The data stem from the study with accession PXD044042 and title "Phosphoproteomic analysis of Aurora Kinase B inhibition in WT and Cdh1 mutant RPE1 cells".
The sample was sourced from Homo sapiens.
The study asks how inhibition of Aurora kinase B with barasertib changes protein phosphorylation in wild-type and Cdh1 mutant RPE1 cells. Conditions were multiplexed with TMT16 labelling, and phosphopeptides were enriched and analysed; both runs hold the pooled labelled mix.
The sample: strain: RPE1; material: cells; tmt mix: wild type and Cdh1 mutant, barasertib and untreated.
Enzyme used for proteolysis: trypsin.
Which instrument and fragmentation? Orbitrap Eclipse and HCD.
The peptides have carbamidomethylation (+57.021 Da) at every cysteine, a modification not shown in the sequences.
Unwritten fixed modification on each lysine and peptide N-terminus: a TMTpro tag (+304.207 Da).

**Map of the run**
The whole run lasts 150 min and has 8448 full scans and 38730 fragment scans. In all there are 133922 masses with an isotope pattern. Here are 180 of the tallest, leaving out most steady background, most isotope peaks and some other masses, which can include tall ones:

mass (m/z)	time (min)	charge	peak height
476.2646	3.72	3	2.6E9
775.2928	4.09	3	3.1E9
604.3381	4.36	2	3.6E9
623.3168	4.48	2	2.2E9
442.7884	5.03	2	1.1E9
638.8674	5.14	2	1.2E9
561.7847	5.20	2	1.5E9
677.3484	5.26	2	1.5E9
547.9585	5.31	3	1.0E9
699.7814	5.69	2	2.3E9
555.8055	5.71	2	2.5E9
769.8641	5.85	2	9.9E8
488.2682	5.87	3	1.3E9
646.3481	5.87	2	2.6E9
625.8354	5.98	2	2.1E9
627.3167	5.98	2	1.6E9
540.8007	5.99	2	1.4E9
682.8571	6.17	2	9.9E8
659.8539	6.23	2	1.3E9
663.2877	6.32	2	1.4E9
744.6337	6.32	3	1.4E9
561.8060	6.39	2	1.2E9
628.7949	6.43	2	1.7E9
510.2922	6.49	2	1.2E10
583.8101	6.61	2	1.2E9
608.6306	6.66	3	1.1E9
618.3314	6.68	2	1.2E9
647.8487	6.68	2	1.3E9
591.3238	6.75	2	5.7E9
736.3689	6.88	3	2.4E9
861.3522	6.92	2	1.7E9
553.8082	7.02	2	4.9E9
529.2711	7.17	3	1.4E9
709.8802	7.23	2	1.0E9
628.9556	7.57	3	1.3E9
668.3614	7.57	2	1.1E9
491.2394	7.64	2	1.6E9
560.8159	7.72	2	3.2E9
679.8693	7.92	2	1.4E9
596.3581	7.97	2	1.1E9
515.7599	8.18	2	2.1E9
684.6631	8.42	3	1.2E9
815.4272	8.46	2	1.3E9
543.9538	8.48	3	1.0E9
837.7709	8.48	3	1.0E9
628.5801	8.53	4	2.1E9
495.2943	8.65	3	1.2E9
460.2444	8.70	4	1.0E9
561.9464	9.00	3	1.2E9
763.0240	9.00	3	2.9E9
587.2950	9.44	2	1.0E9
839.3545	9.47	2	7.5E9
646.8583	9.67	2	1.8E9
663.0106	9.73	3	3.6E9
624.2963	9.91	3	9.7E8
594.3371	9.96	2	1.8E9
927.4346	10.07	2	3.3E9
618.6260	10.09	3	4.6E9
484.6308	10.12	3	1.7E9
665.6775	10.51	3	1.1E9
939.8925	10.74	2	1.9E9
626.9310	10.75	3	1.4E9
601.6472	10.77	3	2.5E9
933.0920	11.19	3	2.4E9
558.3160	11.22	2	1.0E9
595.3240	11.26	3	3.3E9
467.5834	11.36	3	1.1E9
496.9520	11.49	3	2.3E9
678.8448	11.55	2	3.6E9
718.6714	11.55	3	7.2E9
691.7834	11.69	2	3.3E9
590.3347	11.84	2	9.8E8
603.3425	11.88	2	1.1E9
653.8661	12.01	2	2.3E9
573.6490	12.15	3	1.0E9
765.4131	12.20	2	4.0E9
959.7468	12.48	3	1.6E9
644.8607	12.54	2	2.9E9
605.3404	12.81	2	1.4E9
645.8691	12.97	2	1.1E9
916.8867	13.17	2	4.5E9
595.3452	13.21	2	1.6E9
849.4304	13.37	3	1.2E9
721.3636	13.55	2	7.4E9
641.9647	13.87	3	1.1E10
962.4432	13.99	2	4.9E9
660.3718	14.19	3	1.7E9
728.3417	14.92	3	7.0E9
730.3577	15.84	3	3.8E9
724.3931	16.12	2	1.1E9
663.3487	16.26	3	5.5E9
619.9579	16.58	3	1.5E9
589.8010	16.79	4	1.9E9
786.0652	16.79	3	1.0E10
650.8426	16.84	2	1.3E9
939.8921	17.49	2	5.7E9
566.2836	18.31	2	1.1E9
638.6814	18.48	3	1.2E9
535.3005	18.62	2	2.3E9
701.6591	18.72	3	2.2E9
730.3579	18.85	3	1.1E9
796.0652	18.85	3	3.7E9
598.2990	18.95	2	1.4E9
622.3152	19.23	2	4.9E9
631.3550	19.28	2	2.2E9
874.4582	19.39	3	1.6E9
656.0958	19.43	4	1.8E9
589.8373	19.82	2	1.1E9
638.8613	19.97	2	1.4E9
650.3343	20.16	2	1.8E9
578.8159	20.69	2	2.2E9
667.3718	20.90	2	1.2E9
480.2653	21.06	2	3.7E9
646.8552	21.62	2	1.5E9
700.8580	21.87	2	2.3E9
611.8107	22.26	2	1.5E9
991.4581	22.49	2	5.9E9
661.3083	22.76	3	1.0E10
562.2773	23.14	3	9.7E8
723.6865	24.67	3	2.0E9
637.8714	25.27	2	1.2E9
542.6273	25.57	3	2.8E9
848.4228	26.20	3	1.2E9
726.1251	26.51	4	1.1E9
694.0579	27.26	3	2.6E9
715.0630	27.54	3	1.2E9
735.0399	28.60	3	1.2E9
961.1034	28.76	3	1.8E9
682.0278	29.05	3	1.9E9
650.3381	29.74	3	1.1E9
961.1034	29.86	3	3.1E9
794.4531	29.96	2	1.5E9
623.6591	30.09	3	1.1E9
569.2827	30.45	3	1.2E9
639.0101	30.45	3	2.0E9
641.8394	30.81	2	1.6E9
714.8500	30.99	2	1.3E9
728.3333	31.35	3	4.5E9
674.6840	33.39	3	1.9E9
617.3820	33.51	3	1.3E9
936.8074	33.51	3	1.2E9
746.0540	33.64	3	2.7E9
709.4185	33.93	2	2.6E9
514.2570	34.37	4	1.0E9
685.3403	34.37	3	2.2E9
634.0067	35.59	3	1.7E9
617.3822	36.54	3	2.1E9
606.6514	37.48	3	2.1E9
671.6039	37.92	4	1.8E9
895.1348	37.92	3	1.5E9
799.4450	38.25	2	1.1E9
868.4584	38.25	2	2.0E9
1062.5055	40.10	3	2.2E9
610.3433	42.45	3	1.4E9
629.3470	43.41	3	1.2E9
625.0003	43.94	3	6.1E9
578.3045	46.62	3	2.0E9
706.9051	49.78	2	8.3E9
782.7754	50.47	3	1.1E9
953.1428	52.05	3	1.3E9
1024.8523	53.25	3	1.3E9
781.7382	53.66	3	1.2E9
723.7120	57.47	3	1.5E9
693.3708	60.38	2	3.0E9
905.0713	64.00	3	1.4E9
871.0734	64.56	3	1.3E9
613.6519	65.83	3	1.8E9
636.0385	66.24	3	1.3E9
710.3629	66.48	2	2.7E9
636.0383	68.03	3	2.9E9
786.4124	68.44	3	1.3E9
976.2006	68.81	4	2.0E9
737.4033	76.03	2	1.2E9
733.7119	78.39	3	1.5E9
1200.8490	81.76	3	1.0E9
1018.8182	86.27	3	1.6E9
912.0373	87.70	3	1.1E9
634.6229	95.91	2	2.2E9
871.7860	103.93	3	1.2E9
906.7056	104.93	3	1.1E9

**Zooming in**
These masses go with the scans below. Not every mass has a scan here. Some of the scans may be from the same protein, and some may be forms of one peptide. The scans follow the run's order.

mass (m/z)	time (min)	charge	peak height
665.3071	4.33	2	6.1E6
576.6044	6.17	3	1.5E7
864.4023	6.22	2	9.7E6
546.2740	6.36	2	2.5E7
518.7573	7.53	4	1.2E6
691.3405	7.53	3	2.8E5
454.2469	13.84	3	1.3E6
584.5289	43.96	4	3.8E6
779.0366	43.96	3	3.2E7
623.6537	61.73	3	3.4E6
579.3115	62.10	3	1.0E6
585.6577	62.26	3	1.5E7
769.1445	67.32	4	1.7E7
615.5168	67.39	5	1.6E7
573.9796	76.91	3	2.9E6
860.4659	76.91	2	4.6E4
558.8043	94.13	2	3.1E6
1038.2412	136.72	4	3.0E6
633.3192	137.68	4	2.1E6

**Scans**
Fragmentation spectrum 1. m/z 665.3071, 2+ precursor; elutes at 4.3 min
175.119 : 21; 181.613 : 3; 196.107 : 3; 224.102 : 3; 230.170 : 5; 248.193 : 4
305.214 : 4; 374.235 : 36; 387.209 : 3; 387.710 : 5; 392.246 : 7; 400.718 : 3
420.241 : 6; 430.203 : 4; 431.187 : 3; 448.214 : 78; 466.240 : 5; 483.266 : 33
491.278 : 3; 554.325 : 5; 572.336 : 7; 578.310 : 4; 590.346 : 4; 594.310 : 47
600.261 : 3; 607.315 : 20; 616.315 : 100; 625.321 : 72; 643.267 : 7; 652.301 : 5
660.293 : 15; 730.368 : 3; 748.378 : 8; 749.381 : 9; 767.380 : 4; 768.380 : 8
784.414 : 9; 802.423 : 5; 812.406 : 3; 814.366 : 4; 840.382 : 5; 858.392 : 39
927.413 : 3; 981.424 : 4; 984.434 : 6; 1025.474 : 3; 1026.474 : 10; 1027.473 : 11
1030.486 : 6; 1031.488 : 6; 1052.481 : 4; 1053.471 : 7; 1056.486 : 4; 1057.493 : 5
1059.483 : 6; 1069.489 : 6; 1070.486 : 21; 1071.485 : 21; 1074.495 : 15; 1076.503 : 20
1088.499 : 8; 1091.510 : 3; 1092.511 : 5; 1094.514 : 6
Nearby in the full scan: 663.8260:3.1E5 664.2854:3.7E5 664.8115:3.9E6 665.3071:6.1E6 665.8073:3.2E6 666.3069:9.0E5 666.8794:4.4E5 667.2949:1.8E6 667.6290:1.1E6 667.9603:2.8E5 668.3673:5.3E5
Fragment ions: 175.119 y1, 448.214 y4, 660.293 y6, 858.392 y8, 430.203 y4-18, 431.187 y4-17, 643.267 y6-17, 840.382 y8-18, 572.336 b3-98, 652.301 b3-18, 784.414 b5-98, 616.315 prec-98^2, 305.214 intact tag
Best hit: S[+79.9663]PTPDGSER
Probability correct: 75%
Other possibilities: something unlisted - 25%

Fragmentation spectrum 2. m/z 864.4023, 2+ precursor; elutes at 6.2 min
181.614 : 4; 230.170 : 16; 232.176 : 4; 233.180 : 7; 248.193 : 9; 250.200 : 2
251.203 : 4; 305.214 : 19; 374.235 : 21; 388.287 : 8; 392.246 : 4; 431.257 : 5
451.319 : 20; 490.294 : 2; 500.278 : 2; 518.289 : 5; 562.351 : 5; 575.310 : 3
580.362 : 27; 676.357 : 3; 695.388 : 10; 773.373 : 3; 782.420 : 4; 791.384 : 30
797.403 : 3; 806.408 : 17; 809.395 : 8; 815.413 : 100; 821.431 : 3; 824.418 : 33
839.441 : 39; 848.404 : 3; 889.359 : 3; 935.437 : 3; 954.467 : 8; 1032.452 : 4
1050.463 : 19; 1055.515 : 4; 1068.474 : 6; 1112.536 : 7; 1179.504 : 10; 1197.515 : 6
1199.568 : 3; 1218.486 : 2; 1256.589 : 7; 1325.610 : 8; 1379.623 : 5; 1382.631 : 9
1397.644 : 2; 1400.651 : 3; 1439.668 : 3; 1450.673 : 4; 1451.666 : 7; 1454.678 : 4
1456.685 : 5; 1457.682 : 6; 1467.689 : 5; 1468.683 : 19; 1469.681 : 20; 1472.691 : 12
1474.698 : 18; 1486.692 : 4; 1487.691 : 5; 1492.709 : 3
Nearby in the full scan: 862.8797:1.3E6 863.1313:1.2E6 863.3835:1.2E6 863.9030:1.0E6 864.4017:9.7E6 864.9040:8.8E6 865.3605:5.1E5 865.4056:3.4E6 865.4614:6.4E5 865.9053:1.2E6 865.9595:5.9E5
Fragment ions: 451.319 y1, 580.362 y2, 695.388 y3, 782.420 y4, 839.441 y5, 954.467 y6, 1055.515 y7, 1112.536 y8, 1199.568 y9, 1256.589 y10, 889.359 b6, 562.351 y2-18, 821.431 y5-18, 431.257 b2-98, 518.289 b3-98, 575.310 b4-98, 676.357 b5-98, 791.384 b6-98, 848.404 b7-98, 935.437 b8-98, 1050.463 b9-98, 1179.504 b10-98, 815.413 prec-98^2, 305.214 intact tag
Best hit: S[+79.9663]GSGTDGSDEK
Probability correct: 98%

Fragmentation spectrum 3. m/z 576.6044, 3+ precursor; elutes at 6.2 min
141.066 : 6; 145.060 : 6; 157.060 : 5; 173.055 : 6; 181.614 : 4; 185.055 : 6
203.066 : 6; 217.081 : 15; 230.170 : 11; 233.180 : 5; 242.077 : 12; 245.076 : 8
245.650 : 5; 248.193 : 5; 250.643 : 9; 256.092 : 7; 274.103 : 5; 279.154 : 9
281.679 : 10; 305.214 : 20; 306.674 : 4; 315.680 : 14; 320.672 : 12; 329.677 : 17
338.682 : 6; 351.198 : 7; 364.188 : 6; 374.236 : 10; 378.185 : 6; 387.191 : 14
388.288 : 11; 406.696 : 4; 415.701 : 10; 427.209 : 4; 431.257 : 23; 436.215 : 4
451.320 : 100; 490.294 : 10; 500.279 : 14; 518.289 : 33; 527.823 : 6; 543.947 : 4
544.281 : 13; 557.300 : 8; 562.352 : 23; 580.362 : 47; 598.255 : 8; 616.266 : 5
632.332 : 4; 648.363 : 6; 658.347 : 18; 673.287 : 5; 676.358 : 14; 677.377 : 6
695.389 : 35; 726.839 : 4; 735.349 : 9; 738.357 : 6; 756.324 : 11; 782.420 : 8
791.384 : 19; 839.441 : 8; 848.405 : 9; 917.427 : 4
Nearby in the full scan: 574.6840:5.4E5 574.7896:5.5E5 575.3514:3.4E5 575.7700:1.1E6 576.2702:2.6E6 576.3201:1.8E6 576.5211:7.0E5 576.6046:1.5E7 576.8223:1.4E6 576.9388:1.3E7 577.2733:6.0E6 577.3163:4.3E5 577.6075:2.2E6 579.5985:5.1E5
The same neutral mass as scan 2, in a different charge state and at about the same time. Recurring here: that scan's y1, y2, y3, y4 and y5.
Fragment ions: 451.320 y1, 580.362 y2, 695.389 y3, 782.420 y4, 839.441 y5, 616.266 b3, 673.287 b4, 562.352 y2-18, 281.679 y2-18^2, 677.377 y3-18, 431.257 b2-98, 518.289 b3-98, 598.255 b3-18, 676.358 b5-98, 756.324 b5-18, 791.384 b6-98, 848.405 b7-98, 543.947 prec-98^3, 145.060 internal GS, 173.055 internal DG, 185.055 internal SD-18, 203.066 internal SD, 217.081 internal TD, 245.076 internal DE, 256.092 internal GTD-18, 274.103 internal GTD, 305.214 intact tag
Best hit: S[+79.9663]GSGTDGSDEK
Probability correct: 98%

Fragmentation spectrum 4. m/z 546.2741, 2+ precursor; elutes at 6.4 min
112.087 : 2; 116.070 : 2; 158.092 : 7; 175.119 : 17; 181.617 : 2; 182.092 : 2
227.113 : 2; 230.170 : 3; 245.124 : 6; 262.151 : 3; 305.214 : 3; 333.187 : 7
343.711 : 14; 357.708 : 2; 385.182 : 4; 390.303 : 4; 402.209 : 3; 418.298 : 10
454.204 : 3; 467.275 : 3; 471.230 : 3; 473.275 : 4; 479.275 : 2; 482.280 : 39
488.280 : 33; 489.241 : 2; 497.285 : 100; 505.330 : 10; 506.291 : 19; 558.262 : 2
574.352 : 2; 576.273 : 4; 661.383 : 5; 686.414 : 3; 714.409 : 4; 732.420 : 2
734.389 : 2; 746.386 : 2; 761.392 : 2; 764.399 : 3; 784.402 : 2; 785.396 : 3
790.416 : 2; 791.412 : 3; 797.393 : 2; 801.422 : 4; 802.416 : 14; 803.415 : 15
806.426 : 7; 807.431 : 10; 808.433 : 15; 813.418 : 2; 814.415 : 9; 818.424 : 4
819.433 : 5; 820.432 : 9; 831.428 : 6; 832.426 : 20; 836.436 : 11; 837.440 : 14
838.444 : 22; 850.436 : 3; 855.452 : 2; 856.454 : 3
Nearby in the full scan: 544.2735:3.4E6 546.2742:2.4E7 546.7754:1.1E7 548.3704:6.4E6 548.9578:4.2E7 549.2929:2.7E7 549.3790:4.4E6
Fragment ions: 175.119 y1, 262.151 y2, 333.187 y3, 418.298 b1, 505.330 b2, 158.092 y1-17, 245.124 y2-17, 402.209 y4-98, 489.241 y5-98, 576.273 y6-98, 574.352 b3-18, 661.383 b4-98, 732.420 b5-98, 390.303 a1, 497.285 prec-98^2, 112.087 R-17 immonium, 305.214 intact tag
Best hit: LSSS[+79.9663]ASR
Probability correct: 80%
Other possibilities: LSS[+79.9663]SASR - 20%

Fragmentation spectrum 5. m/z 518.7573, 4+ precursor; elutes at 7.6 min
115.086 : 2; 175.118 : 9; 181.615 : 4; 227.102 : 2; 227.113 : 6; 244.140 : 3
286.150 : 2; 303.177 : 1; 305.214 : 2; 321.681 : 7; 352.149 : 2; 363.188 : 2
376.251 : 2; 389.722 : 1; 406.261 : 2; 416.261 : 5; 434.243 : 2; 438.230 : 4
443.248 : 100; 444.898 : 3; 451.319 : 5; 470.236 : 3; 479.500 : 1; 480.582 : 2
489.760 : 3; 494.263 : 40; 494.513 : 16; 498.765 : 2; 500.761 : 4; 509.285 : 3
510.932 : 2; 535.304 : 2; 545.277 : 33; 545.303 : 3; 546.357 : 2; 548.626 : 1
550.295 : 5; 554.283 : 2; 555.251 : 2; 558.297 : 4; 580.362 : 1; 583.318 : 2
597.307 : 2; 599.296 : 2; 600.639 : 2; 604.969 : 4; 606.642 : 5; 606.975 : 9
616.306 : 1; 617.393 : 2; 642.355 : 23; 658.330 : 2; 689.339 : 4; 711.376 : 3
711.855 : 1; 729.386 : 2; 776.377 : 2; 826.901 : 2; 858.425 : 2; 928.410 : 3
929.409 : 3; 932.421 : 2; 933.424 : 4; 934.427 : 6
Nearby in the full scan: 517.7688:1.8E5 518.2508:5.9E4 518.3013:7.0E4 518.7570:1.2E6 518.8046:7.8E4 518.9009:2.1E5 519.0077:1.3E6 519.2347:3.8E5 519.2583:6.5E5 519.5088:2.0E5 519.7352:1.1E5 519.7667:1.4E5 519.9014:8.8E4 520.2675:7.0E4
Fragment ions: 175.118 y1, 303.177 y2, 416.261 y3, 545.303 y4, 642.355 y5, 321.681 y5^2, 443.248 y7^2, 500.761 y8^2, 550.295 y9^2, 406.261 b1, 535.304 b2, 286.150 y2-17, 434.243 y7-18^2, 599.296 y10-17^2, 438.230 b5-98^2, 545.277 b7-98^2, 494.263 prec-98^4, 227.102 internal PE, 244.140 internal SR, 470.236 internal SRPE, 305.214 intact tag, 494.513 prec-98^4 13C
Best hit: TES[+79.9663]RDVDSRPEIQR
Probability correct: 98%

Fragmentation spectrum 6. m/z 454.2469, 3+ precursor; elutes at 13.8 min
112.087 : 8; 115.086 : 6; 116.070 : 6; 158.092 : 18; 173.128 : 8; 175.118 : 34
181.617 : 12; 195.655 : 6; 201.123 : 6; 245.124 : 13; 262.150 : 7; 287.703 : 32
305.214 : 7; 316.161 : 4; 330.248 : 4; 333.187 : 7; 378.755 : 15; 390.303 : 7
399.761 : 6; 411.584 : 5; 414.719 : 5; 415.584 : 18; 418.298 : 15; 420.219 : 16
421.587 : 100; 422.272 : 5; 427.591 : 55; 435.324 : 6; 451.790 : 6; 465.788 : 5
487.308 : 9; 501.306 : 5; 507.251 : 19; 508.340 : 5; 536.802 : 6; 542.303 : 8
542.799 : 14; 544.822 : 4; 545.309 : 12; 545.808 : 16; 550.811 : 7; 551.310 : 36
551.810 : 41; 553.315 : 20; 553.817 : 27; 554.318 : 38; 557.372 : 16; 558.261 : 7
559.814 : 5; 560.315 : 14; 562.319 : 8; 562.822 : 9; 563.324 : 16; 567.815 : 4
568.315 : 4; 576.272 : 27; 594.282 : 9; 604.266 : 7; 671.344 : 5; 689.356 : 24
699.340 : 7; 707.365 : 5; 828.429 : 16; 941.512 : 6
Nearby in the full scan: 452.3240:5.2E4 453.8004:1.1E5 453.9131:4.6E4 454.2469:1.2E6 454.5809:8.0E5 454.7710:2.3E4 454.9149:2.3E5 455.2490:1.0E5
Fragment ions: 175.118 y1, 262.150 y2, 333.187 y3, 420.219 y4, 507.251 y5, 418.298 b1, 287.703 b2^2, 941.512 b5, 158.092 y1-17, 245.124 y2-17, 316.161 y3-17, 576.272 y6-98, 689.356 y7-98, 557.372 b2-17, 378.755 b4-98^2, 422.272 b5-98^2, 465.788 b6-98^2, 501.306 b7-98^2, 544.822 b8-98^2, 390.303 a1, 421.587 prec-98^3, 112.087 R-17 immonium, 305.214 intact tag
Best hit: IRLS[+79.9663]SSASR
Probability correct: 99%

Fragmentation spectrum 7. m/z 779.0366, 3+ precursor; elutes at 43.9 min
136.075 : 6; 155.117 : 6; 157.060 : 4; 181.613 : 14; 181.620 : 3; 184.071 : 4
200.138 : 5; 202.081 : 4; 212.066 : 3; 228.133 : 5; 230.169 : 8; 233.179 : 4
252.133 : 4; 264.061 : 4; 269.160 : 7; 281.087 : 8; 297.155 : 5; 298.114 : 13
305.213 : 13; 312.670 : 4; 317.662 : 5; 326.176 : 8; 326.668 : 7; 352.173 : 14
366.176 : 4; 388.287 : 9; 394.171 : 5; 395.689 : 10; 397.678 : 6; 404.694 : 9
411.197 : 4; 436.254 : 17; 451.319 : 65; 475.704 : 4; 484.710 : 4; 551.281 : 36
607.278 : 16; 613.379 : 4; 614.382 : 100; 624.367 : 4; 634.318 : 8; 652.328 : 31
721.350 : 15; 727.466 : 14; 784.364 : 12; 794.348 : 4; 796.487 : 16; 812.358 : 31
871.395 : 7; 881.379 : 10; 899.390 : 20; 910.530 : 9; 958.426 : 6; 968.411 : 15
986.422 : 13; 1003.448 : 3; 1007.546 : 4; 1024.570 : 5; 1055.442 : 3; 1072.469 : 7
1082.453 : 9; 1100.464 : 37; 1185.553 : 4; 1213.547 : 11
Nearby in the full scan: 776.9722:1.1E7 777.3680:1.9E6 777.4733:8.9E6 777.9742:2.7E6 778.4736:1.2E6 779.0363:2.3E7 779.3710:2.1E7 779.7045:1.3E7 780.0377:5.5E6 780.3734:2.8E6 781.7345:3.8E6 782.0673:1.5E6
Fragment ions: 451.319 y1, 614.382 y2, 727.466 y3, 436.254 b1, 551.281 b2, 652.328 b3, 812.358 b4, 899.390 b5, 986.422 b6, 1100.464 b7, 1213.547 b8, 796.487 y4-98, 910.530 y5-98, 1024.570 y6-98, 634.318 b3-18, 794.348 b4-18, 881.379 b5-18, 968.411 b6-18, 1082.453 b7-18, 784.364 a4, 871.395 a5, 958.426 a6, 1072.469 a7, 1185.553 a8, 184.071 internal SN-18, 200.138 internal NL-28, 202.081 internal SN, 228.133 internal NL, 281.087 internal S[+79.9663]I, 136.075 Y immonium, 305.213 intact tag
Best hit: MDTCSSNLNNS[+79.9663]IYK
Probability correct: 99%

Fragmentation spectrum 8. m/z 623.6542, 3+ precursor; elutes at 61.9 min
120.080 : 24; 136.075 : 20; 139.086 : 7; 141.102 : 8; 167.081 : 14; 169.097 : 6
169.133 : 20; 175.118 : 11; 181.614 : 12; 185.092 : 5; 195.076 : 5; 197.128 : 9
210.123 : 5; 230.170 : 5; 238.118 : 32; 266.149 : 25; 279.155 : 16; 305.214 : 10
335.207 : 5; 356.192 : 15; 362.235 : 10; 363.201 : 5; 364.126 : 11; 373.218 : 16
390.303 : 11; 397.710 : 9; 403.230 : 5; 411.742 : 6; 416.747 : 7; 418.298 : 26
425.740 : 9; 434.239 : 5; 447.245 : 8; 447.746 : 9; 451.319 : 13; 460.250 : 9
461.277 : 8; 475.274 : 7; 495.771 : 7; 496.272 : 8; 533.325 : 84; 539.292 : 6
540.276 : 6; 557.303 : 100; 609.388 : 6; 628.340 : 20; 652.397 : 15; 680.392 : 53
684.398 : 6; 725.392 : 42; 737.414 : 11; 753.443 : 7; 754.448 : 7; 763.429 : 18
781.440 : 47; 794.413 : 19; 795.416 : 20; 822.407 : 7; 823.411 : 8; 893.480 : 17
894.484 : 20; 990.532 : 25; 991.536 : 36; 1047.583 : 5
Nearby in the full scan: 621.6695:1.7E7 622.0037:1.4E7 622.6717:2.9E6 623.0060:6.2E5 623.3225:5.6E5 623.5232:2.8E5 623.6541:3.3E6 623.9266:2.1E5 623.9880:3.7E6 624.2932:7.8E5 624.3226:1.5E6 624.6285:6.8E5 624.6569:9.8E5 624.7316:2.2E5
Fragment ions: 175.118 y1, 373.218 y3, 460.250 y4, 557.303 y5, 279.155 y5^2, 628.340 y6, 725.392 y7, 363.201 y7^2, 418.298 b1, 533.325 b2, 680.392 b3, 781.440 b4, 356.192 y3-17, 539.292 y5-18, 540.276 y5-17, 794.413 y8-98, 397.710 y8-98^2, 893.480 y9-98, 447.245 y9-98^2, 990.532 y10-98, 495.771 y10-98^2, 763.429 b4-18, 390.303 a1, 652.397 a3, 753.443 a4, 141.102 internal PA-28, 167.081 internal PS-18, 169.097 internal PA, 169.133 internal PV-28, 185.092 internal PS, 197.128 internal PV, 266.149 internal PAP, 364.126 internal PVS[+79.9663], 120.080 F immonium, 305.214 intact tag, 447.746 y9-98^2 13C, 496.272 y10-98^2 13C
Best hit: IDFTPVS[+79.9663]PAPSPTR
Probability correct: 99%

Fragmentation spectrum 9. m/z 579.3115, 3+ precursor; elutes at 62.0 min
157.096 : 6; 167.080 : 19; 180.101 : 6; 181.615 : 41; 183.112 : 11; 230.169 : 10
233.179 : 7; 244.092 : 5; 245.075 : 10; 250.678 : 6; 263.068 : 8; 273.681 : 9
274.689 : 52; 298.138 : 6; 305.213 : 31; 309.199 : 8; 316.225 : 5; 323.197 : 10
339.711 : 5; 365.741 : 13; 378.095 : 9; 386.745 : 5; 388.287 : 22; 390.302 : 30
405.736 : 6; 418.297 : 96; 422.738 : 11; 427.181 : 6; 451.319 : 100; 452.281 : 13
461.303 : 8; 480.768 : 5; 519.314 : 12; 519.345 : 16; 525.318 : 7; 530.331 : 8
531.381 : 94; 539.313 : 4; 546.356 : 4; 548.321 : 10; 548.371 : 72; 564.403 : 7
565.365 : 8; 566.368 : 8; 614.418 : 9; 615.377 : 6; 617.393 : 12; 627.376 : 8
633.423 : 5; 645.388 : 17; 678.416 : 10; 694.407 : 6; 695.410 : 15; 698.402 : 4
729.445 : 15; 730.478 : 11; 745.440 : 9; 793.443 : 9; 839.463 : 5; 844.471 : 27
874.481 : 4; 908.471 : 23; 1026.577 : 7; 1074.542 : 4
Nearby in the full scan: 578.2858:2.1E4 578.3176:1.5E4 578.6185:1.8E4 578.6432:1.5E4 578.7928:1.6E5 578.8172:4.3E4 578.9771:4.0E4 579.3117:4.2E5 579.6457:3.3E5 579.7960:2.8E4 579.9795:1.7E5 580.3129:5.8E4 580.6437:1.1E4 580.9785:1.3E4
Fragment ions: 451.319 y1, 548.371 y2, 274.689 y2^2, 418.297 b1, 531.381 b2, 678.416 b3, 793.443 b4, 908.471 b5, 617.393 y3-98, 309.199 y3-98^2, 730.478 y4-98, 365.741 y4-98^2, 480.768 y6-98^2, 614.418 b3-64, 729.445 b4-64, 844.471 b5-64, 390.302 a1, 263.068 internal M[+15.9949]D, 378.095 internal M[+15.9949]DD, 305.213 intact tag
Best hit: ILM[+15.9949]DDLS[+79.9663]PK
Probability correct: 99%

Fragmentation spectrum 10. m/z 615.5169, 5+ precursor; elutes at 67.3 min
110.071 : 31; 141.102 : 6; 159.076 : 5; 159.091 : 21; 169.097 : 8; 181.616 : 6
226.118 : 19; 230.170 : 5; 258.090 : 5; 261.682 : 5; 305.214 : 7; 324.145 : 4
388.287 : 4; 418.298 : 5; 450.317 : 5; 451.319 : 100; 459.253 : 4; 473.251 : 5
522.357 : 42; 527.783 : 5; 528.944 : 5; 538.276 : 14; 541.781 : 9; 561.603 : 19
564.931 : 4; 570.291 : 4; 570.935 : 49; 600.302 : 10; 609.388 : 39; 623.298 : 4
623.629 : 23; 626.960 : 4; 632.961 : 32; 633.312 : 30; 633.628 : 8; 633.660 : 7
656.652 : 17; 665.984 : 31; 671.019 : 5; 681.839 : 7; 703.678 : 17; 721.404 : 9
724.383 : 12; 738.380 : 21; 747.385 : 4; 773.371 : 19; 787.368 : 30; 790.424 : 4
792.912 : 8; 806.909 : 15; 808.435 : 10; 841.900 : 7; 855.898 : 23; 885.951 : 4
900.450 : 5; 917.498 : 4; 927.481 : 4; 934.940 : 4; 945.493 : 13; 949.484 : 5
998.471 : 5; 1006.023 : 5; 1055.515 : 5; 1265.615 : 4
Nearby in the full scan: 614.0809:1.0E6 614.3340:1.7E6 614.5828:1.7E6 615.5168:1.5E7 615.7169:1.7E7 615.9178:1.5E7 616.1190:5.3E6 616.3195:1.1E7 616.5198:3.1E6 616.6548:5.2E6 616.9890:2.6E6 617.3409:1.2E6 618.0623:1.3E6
Fragment ions: 451.319 y1, 522.357 y2, 261.682 y2^2, 609.388 y3, 418.298 b1, 721.404 b4, 808.435 b5, 945.493 b6, 473.251 b6^2, 541.781 b7^2, 570.291 b8^2, 787.368 b12^2, 855.898 b13^2, 570.935 b13^3, 632.961 b14^3, 998.471 b15^2, 665.984 b15^3, 703.678 b16^3, 790.424 b5-18, 927.481 b6-18, 1265.615 b10-98, 633.312 b10-98^2, 681.839 b11-98^2, 738.380 b12-98^2, 806.909 b13-98^2, 949.484 b15-98^2, 1006.023 b16-98^2, 917.498 a6, 141.102 internal PA-28, 159.076 internal SA, 169.097 internal PA, 226.118 internal PAG, 324.145 internal HW, 110.071 H immonium, 159.091 W immonium, 305.214 intact tag
Best hit: LSSESHHGGS[+79.9663]PIHWVLPAGMSAK
Probability correct: 99%

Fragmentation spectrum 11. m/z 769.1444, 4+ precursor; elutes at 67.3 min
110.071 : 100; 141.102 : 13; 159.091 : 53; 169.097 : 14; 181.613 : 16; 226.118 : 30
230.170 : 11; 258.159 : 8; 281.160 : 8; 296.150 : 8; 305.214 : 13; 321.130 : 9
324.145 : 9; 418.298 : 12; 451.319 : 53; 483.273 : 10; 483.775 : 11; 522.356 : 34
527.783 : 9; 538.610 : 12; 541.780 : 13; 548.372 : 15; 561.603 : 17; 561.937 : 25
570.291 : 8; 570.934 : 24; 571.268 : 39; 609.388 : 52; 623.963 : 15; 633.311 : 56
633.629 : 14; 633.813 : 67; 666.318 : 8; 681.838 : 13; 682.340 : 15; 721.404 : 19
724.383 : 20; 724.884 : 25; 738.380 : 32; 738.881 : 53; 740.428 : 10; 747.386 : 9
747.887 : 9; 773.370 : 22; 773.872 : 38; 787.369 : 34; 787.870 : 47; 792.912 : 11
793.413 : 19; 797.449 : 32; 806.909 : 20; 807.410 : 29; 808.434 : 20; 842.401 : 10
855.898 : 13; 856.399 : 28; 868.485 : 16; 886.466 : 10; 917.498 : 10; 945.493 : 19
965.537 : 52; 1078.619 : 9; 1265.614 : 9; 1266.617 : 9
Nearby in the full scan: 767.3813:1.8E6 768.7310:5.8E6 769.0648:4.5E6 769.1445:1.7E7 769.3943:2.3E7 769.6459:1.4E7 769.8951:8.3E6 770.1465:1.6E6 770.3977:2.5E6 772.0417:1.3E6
The same neutral mass as scan 10, in a different charge state and at about the same time. Recurring here: scan 10's b7^2, b8^2, b12^2, b13^2, b13^3, y1, y2 and y3.
Fragment ions: 451.319 y1, 522.356 y2, 609.388 y3, 740.428 y4, 797.449 y5, 868.485 y6, 965.537 y7, 483.273 y7^2, 1078.619 y8, 418.298 b1, 721.404 b4, 808.434 b5, 945.493 b6, 541.780 b7^2, 570.291 b8^2, 787.369 b12^2, 855.898 b13^2, 570.934 b13^3, 1265.614 b10-98, 633.311 b10-98^2, 681.838 b11-98^2, 738.380 b12-98^2, 806.909 b13-98^2, 917.498 a6, 141.102 internal PA-28, 169.097 internal PA, 226.118 internal PAG, 296.150 internal HW-28, 324.145 internal HW, 110.071 H immonium, 159.091 W immonium, 305.214 intact tag, 483.775 y7^2 13C, 571.268 b13^3 13C, 633.813 b10-98^2 13C, 682.340 b11-98^2 13C, 738.881 b12-98^2 13C, 787.870 b12^2 13C, 807.410 b13-98^2 13C, 1266.617 b10-98 13C
Best hit: LSSESHHGGS[+79.9663]PIHWVLPAGMSAK
Probability correct: 99%

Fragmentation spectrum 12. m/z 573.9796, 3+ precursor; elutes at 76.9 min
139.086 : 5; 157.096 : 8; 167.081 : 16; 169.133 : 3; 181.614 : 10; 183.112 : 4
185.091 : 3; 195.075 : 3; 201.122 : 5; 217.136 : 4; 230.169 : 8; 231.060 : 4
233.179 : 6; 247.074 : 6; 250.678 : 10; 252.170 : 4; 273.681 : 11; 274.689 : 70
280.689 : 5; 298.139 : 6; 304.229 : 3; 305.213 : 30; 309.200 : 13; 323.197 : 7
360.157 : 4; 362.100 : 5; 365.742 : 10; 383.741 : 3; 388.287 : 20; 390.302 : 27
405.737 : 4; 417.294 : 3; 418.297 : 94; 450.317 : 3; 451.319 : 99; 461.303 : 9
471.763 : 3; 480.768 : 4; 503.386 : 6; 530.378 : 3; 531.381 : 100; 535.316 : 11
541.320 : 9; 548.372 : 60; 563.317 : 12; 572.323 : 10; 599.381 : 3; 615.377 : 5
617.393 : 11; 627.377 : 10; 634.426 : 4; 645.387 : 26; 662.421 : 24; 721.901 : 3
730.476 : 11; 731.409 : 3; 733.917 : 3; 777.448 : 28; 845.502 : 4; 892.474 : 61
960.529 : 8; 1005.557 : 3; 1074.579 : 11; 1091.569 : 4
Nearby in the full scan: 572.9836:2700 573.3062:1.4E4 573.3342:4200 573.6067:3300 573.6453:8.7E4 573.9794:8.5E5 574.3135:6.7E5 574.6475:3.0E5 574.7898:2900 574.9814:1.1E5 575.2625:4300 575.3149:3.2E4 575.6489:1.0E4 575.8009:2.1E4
Compared with scan 9, the neutral mass is about 16.00 Da lighter. Shared peaks include scan 9's b1, b2, y1, y2 and y2^2. Moved by the same mass: that scan's b3 to 662.421, b4 to 777.448, b5 to 892.474.
Fragment ions: 451.319 y1, 548.372 y2, 274.689 y2^2, 418.297 b1, 531.381 b2, 662.421 b3, 777.448 b4, 892.474 b5, 1005.557 b6, 617.393 y3-98, 309.200 y3-98^2, 730.476 y4-98, 365.742 y4-98^2, 845.502 y5-98, 960.529 y6-98, 480.768 y6-98^2, 1091.569 y7-98, 1074.579 b7-98, 390.302 a1, 503.386 a2, 634.426 a3, 541.320 prec-98^3, 231.060 internal DD, 247.074 internal MD, 360.157 internal LMD, 362.100 internal MDD, 305.213 intact tag
Best hit: ILMDDLS[+79.9663]PK
Probability correct: 99%

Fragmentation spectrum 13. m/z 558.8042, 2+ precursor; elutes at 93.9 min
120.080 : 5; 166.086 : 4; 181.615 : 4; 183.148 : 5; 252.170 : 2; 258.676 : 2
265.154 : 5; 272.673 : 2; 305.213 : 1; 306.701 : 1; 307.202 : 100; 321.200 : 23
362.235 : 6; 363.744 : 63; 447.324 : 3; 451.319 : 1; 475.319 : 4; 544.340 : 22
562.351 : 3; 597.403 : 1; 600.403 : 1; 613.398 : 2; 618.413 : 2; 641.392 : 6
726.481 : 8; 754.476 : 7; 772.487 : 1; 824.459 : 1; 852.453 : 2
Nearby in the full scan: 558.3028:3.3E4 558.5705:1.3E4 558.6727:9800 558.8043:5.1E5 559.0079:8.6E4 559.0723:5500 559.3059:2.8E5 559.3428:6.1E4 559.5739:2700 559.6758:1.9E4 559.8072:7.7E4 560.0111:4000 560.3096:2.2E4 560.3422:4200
Fragment ions: 166.086 y1, 265.154 y2, 362.235 b1, 475.319 b2, 852.453 b5, 544.340 b3-98, 641.392 b4-98, 754.476 b5-98, 447.324 a2, 824.459 a5, 120.080 F immonium, 305.213 intact tag
Best hit: GIS[+79.9663]PIVF
Probability correct: 99%

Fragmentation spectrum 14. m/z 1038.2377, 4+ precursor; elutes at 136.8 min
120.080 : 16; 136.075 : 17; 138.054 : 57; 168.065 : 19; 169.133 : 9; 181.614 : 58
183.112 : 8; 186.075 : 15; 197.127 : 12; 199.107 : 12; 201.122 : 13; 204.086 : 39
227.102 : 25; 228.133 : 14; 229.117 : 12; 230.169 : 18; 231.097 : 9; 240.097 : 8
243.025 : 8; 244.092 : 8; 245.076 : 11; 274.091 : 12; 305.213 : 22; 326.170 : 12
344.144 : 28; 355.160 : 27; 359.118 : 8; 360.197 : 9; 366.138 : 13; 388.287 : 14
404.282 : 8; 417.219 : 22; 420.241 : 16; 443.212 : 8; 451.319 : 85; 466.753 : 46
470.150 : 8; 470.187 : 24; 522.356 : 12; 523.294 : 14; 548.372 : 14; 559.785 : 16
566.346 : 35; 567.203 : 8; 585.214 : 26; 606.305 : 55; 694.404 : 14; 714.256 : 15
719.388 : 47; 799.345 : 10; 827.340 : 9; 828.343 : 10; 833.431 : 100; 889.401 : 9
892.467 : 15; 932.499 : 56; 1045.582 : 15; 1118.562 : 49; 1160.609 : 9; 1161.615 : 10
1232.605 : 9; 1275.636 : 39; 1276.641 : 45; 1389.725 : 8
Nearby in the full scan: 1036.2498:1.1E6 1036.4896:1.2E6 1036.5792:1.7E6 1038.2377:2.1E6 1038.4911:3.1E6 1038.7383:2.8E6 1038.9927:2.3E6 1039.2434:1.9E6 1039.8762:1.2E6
Fragment ions: 451.319 y1, 566.346 y2, 694.404 y3, 420.241 b1, 606.305 b3, 719.388 b4, 833.431 b5, 932.499 b6, 1045.582 b7, 1160.609 b8, 1275.636 b9, 892.467 y5-98, 1118.562 y7-98, 559.785 y7-98^2, 1232.605 y8-98, 169.133 internal VP-28, 197.127 internal VP, 199.107 internal PE-28, 201.122 internal LD-28, 227.102 internal PE, 228.133 internal LN, 229.117 internal LD, 231.097 internal TE, 244.092 internal QD, 245.076 internal DE, 326.170 internal EVP, 344.144 internal LDD, 355.160 internal PEQ, 359.118 internal QDD, 443.212 internal VLDD, 470.187 internal PEQD, 585.214 internal PEQDD, 714.256 internal PEQDDE, 136.075 Y immonium, 305.213 intact tag, 1161.615 b8 13C, 1276.641 b9 13C
Best hit: DGELNVLDDILTEVPEQDDELYNPES[+79.9663]EQDK
Probability correct: 90%

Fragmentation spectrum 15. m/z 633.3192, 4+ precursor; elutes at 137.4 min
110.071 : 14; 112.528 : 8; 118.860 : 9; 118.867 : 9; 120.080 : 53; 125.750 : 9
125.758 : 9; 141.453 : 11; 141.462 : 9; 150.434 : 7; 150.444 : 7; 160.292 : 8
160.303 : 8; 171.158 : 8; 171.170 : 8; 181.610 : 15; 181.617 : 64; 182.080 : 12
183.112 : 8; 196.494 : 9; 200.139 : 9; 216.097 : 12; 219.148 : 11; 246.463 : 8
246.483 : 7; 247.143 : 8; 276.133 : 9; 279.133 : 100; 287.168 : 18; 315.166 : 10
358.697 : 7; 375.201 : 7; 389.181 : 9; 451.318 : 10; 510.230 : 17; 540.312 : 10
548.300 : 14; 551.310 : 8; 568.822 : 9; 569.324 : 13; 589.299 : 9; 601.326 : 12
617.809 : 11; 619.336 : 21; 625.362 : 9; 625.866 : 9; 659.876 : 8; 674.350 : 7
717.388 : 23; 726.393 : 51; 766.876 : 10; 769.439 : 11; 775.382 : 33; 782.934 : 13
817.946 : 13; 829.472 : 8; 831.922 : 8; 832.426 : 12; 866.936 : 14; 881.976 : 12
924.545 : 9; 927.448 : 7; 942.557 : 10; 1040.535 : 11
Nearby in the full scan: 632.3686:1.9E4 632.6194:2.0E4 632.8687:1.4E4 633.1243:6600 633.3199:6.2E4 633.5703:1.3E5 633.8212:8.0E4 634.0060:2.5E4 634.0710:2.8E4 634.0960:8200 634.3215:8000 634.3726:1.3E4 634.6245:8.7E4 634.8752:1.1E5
Fragment ions: 182.080 y1, 279.133 y2, 927.448 b6, 1040.535 b7, 589.299 b8^2, 617.809 b9^2, 674.350 b10^2, 775.382 b12^2, 831.922 b13^2, 389.181 y3-18, 548.300 b3-98, 619.336 b4-98, 829.472 b6-98, 942.557 b7-98, 540.312 b8-98^2, 568.822 b9-98^2, 625.362 b10-98^2, 726.393 b12-98^2, 782.934 b13-98^2, 216.097 internal SQ, 219.148 internal VF-28, 247.143 internal VF, 276.133 internal FQ, 315.166 internal SQV, 375.201 internal QVF, 110.071 H immonium, 120.080 F immonium, 625.866 b10-98^2 13C, 832.426 b13^2 13C
Best hit: SSS[+79.9663]APLIHGLSDLSQVFQPY
Probability correct: 45%
Other possibilities: SS[+79.9663]SAPLIHGLSDLSQVFQPY - 35%; S[+79.9663]SSAPLIHGLSDLSQVFQPY - 15%

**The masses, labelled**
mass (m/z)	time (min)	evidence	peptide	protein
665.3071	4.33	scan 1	S[+79.9663]PTPDGSER (uncertain)	YTHDC1, if the peptide is right
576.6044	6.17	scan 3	S[+79.9663]GSGTDGSDEK	YTHDC1
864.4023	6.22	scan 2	S[+79.9663]GSGTDGSDEK	YTHDC1
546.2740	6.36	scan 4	LSSS[+79.9663]ASR (site uncertain)	YTHDC1
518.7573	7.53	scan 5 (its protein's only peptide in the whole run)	TES[+79.9663]RDVDSRPEIQR	CMTM4 (rests on one peptide)
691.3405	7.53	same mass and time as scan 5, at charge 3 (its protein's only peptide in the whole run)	TES[+79.9663]RDVDSRPEIQR	CMTM4 (rests on one peptide)
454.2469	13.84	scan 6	IRLS[+79.9663]SSASR	YTHDC1
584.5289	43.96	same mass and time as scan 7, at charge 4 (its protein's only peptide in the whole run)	MDTCSSNLNNS[+79.9663]IYK	F2R (rests on one peptide)
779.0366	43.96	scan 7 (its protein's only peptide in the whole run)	MDTCSSNLNNS[+79.9663]IYK	F2R (rests on one peptide)
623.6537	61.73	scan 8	IDFTPVS[+79.9663]PAPSPTR	PABIR2
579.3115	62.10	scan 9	ILM[+15.9949]DDLS[+79.9663]PK	PABIR2
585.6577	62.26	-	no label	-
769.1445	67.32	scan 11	LSSESHHGGS[+79.9663]PIHWVLPAGMSAK	YTHDC1
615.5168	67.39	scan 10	LSSESHHGGS[+79.9663]PIHWVLPAGMSAK	YTHDC1
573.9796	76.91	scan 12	ILMDDLS[+79.9663]PK	PABIR2
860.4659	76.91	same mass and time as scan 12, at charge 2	ILMDDLS[+79.9663]PK	PABIR2
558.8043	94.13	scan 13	GIS[+79.9663]PIVF	YTHDC1
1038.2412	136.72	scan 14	DGELNVLDDILTEVPEQDDELYNPES[+79.9663]EQDK	YTHDC1
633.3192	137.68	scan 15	SSS[+79.9663]APLIHGLSDLSQVFQPY (site uncertain)	PABIR2

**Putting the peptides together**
- Scans 2, 3, 4, 6, 10, 11, 13 and 14: 6 peptides of YTH domain-containing protein 1 (YTHDC1, Q96MU7). These scans cover residues 10-39, 115-123, 287-297, 306-312 and 415-437 of its 727 residues. Scan 1 may belong here too.
- Scans 8, 9, 12 and 15: 3 peptides of PABIR family member 2 (PABIR2, Q7Z309). These scans cover residues 23-42, 109-122 and 239-247 of its 247 residues.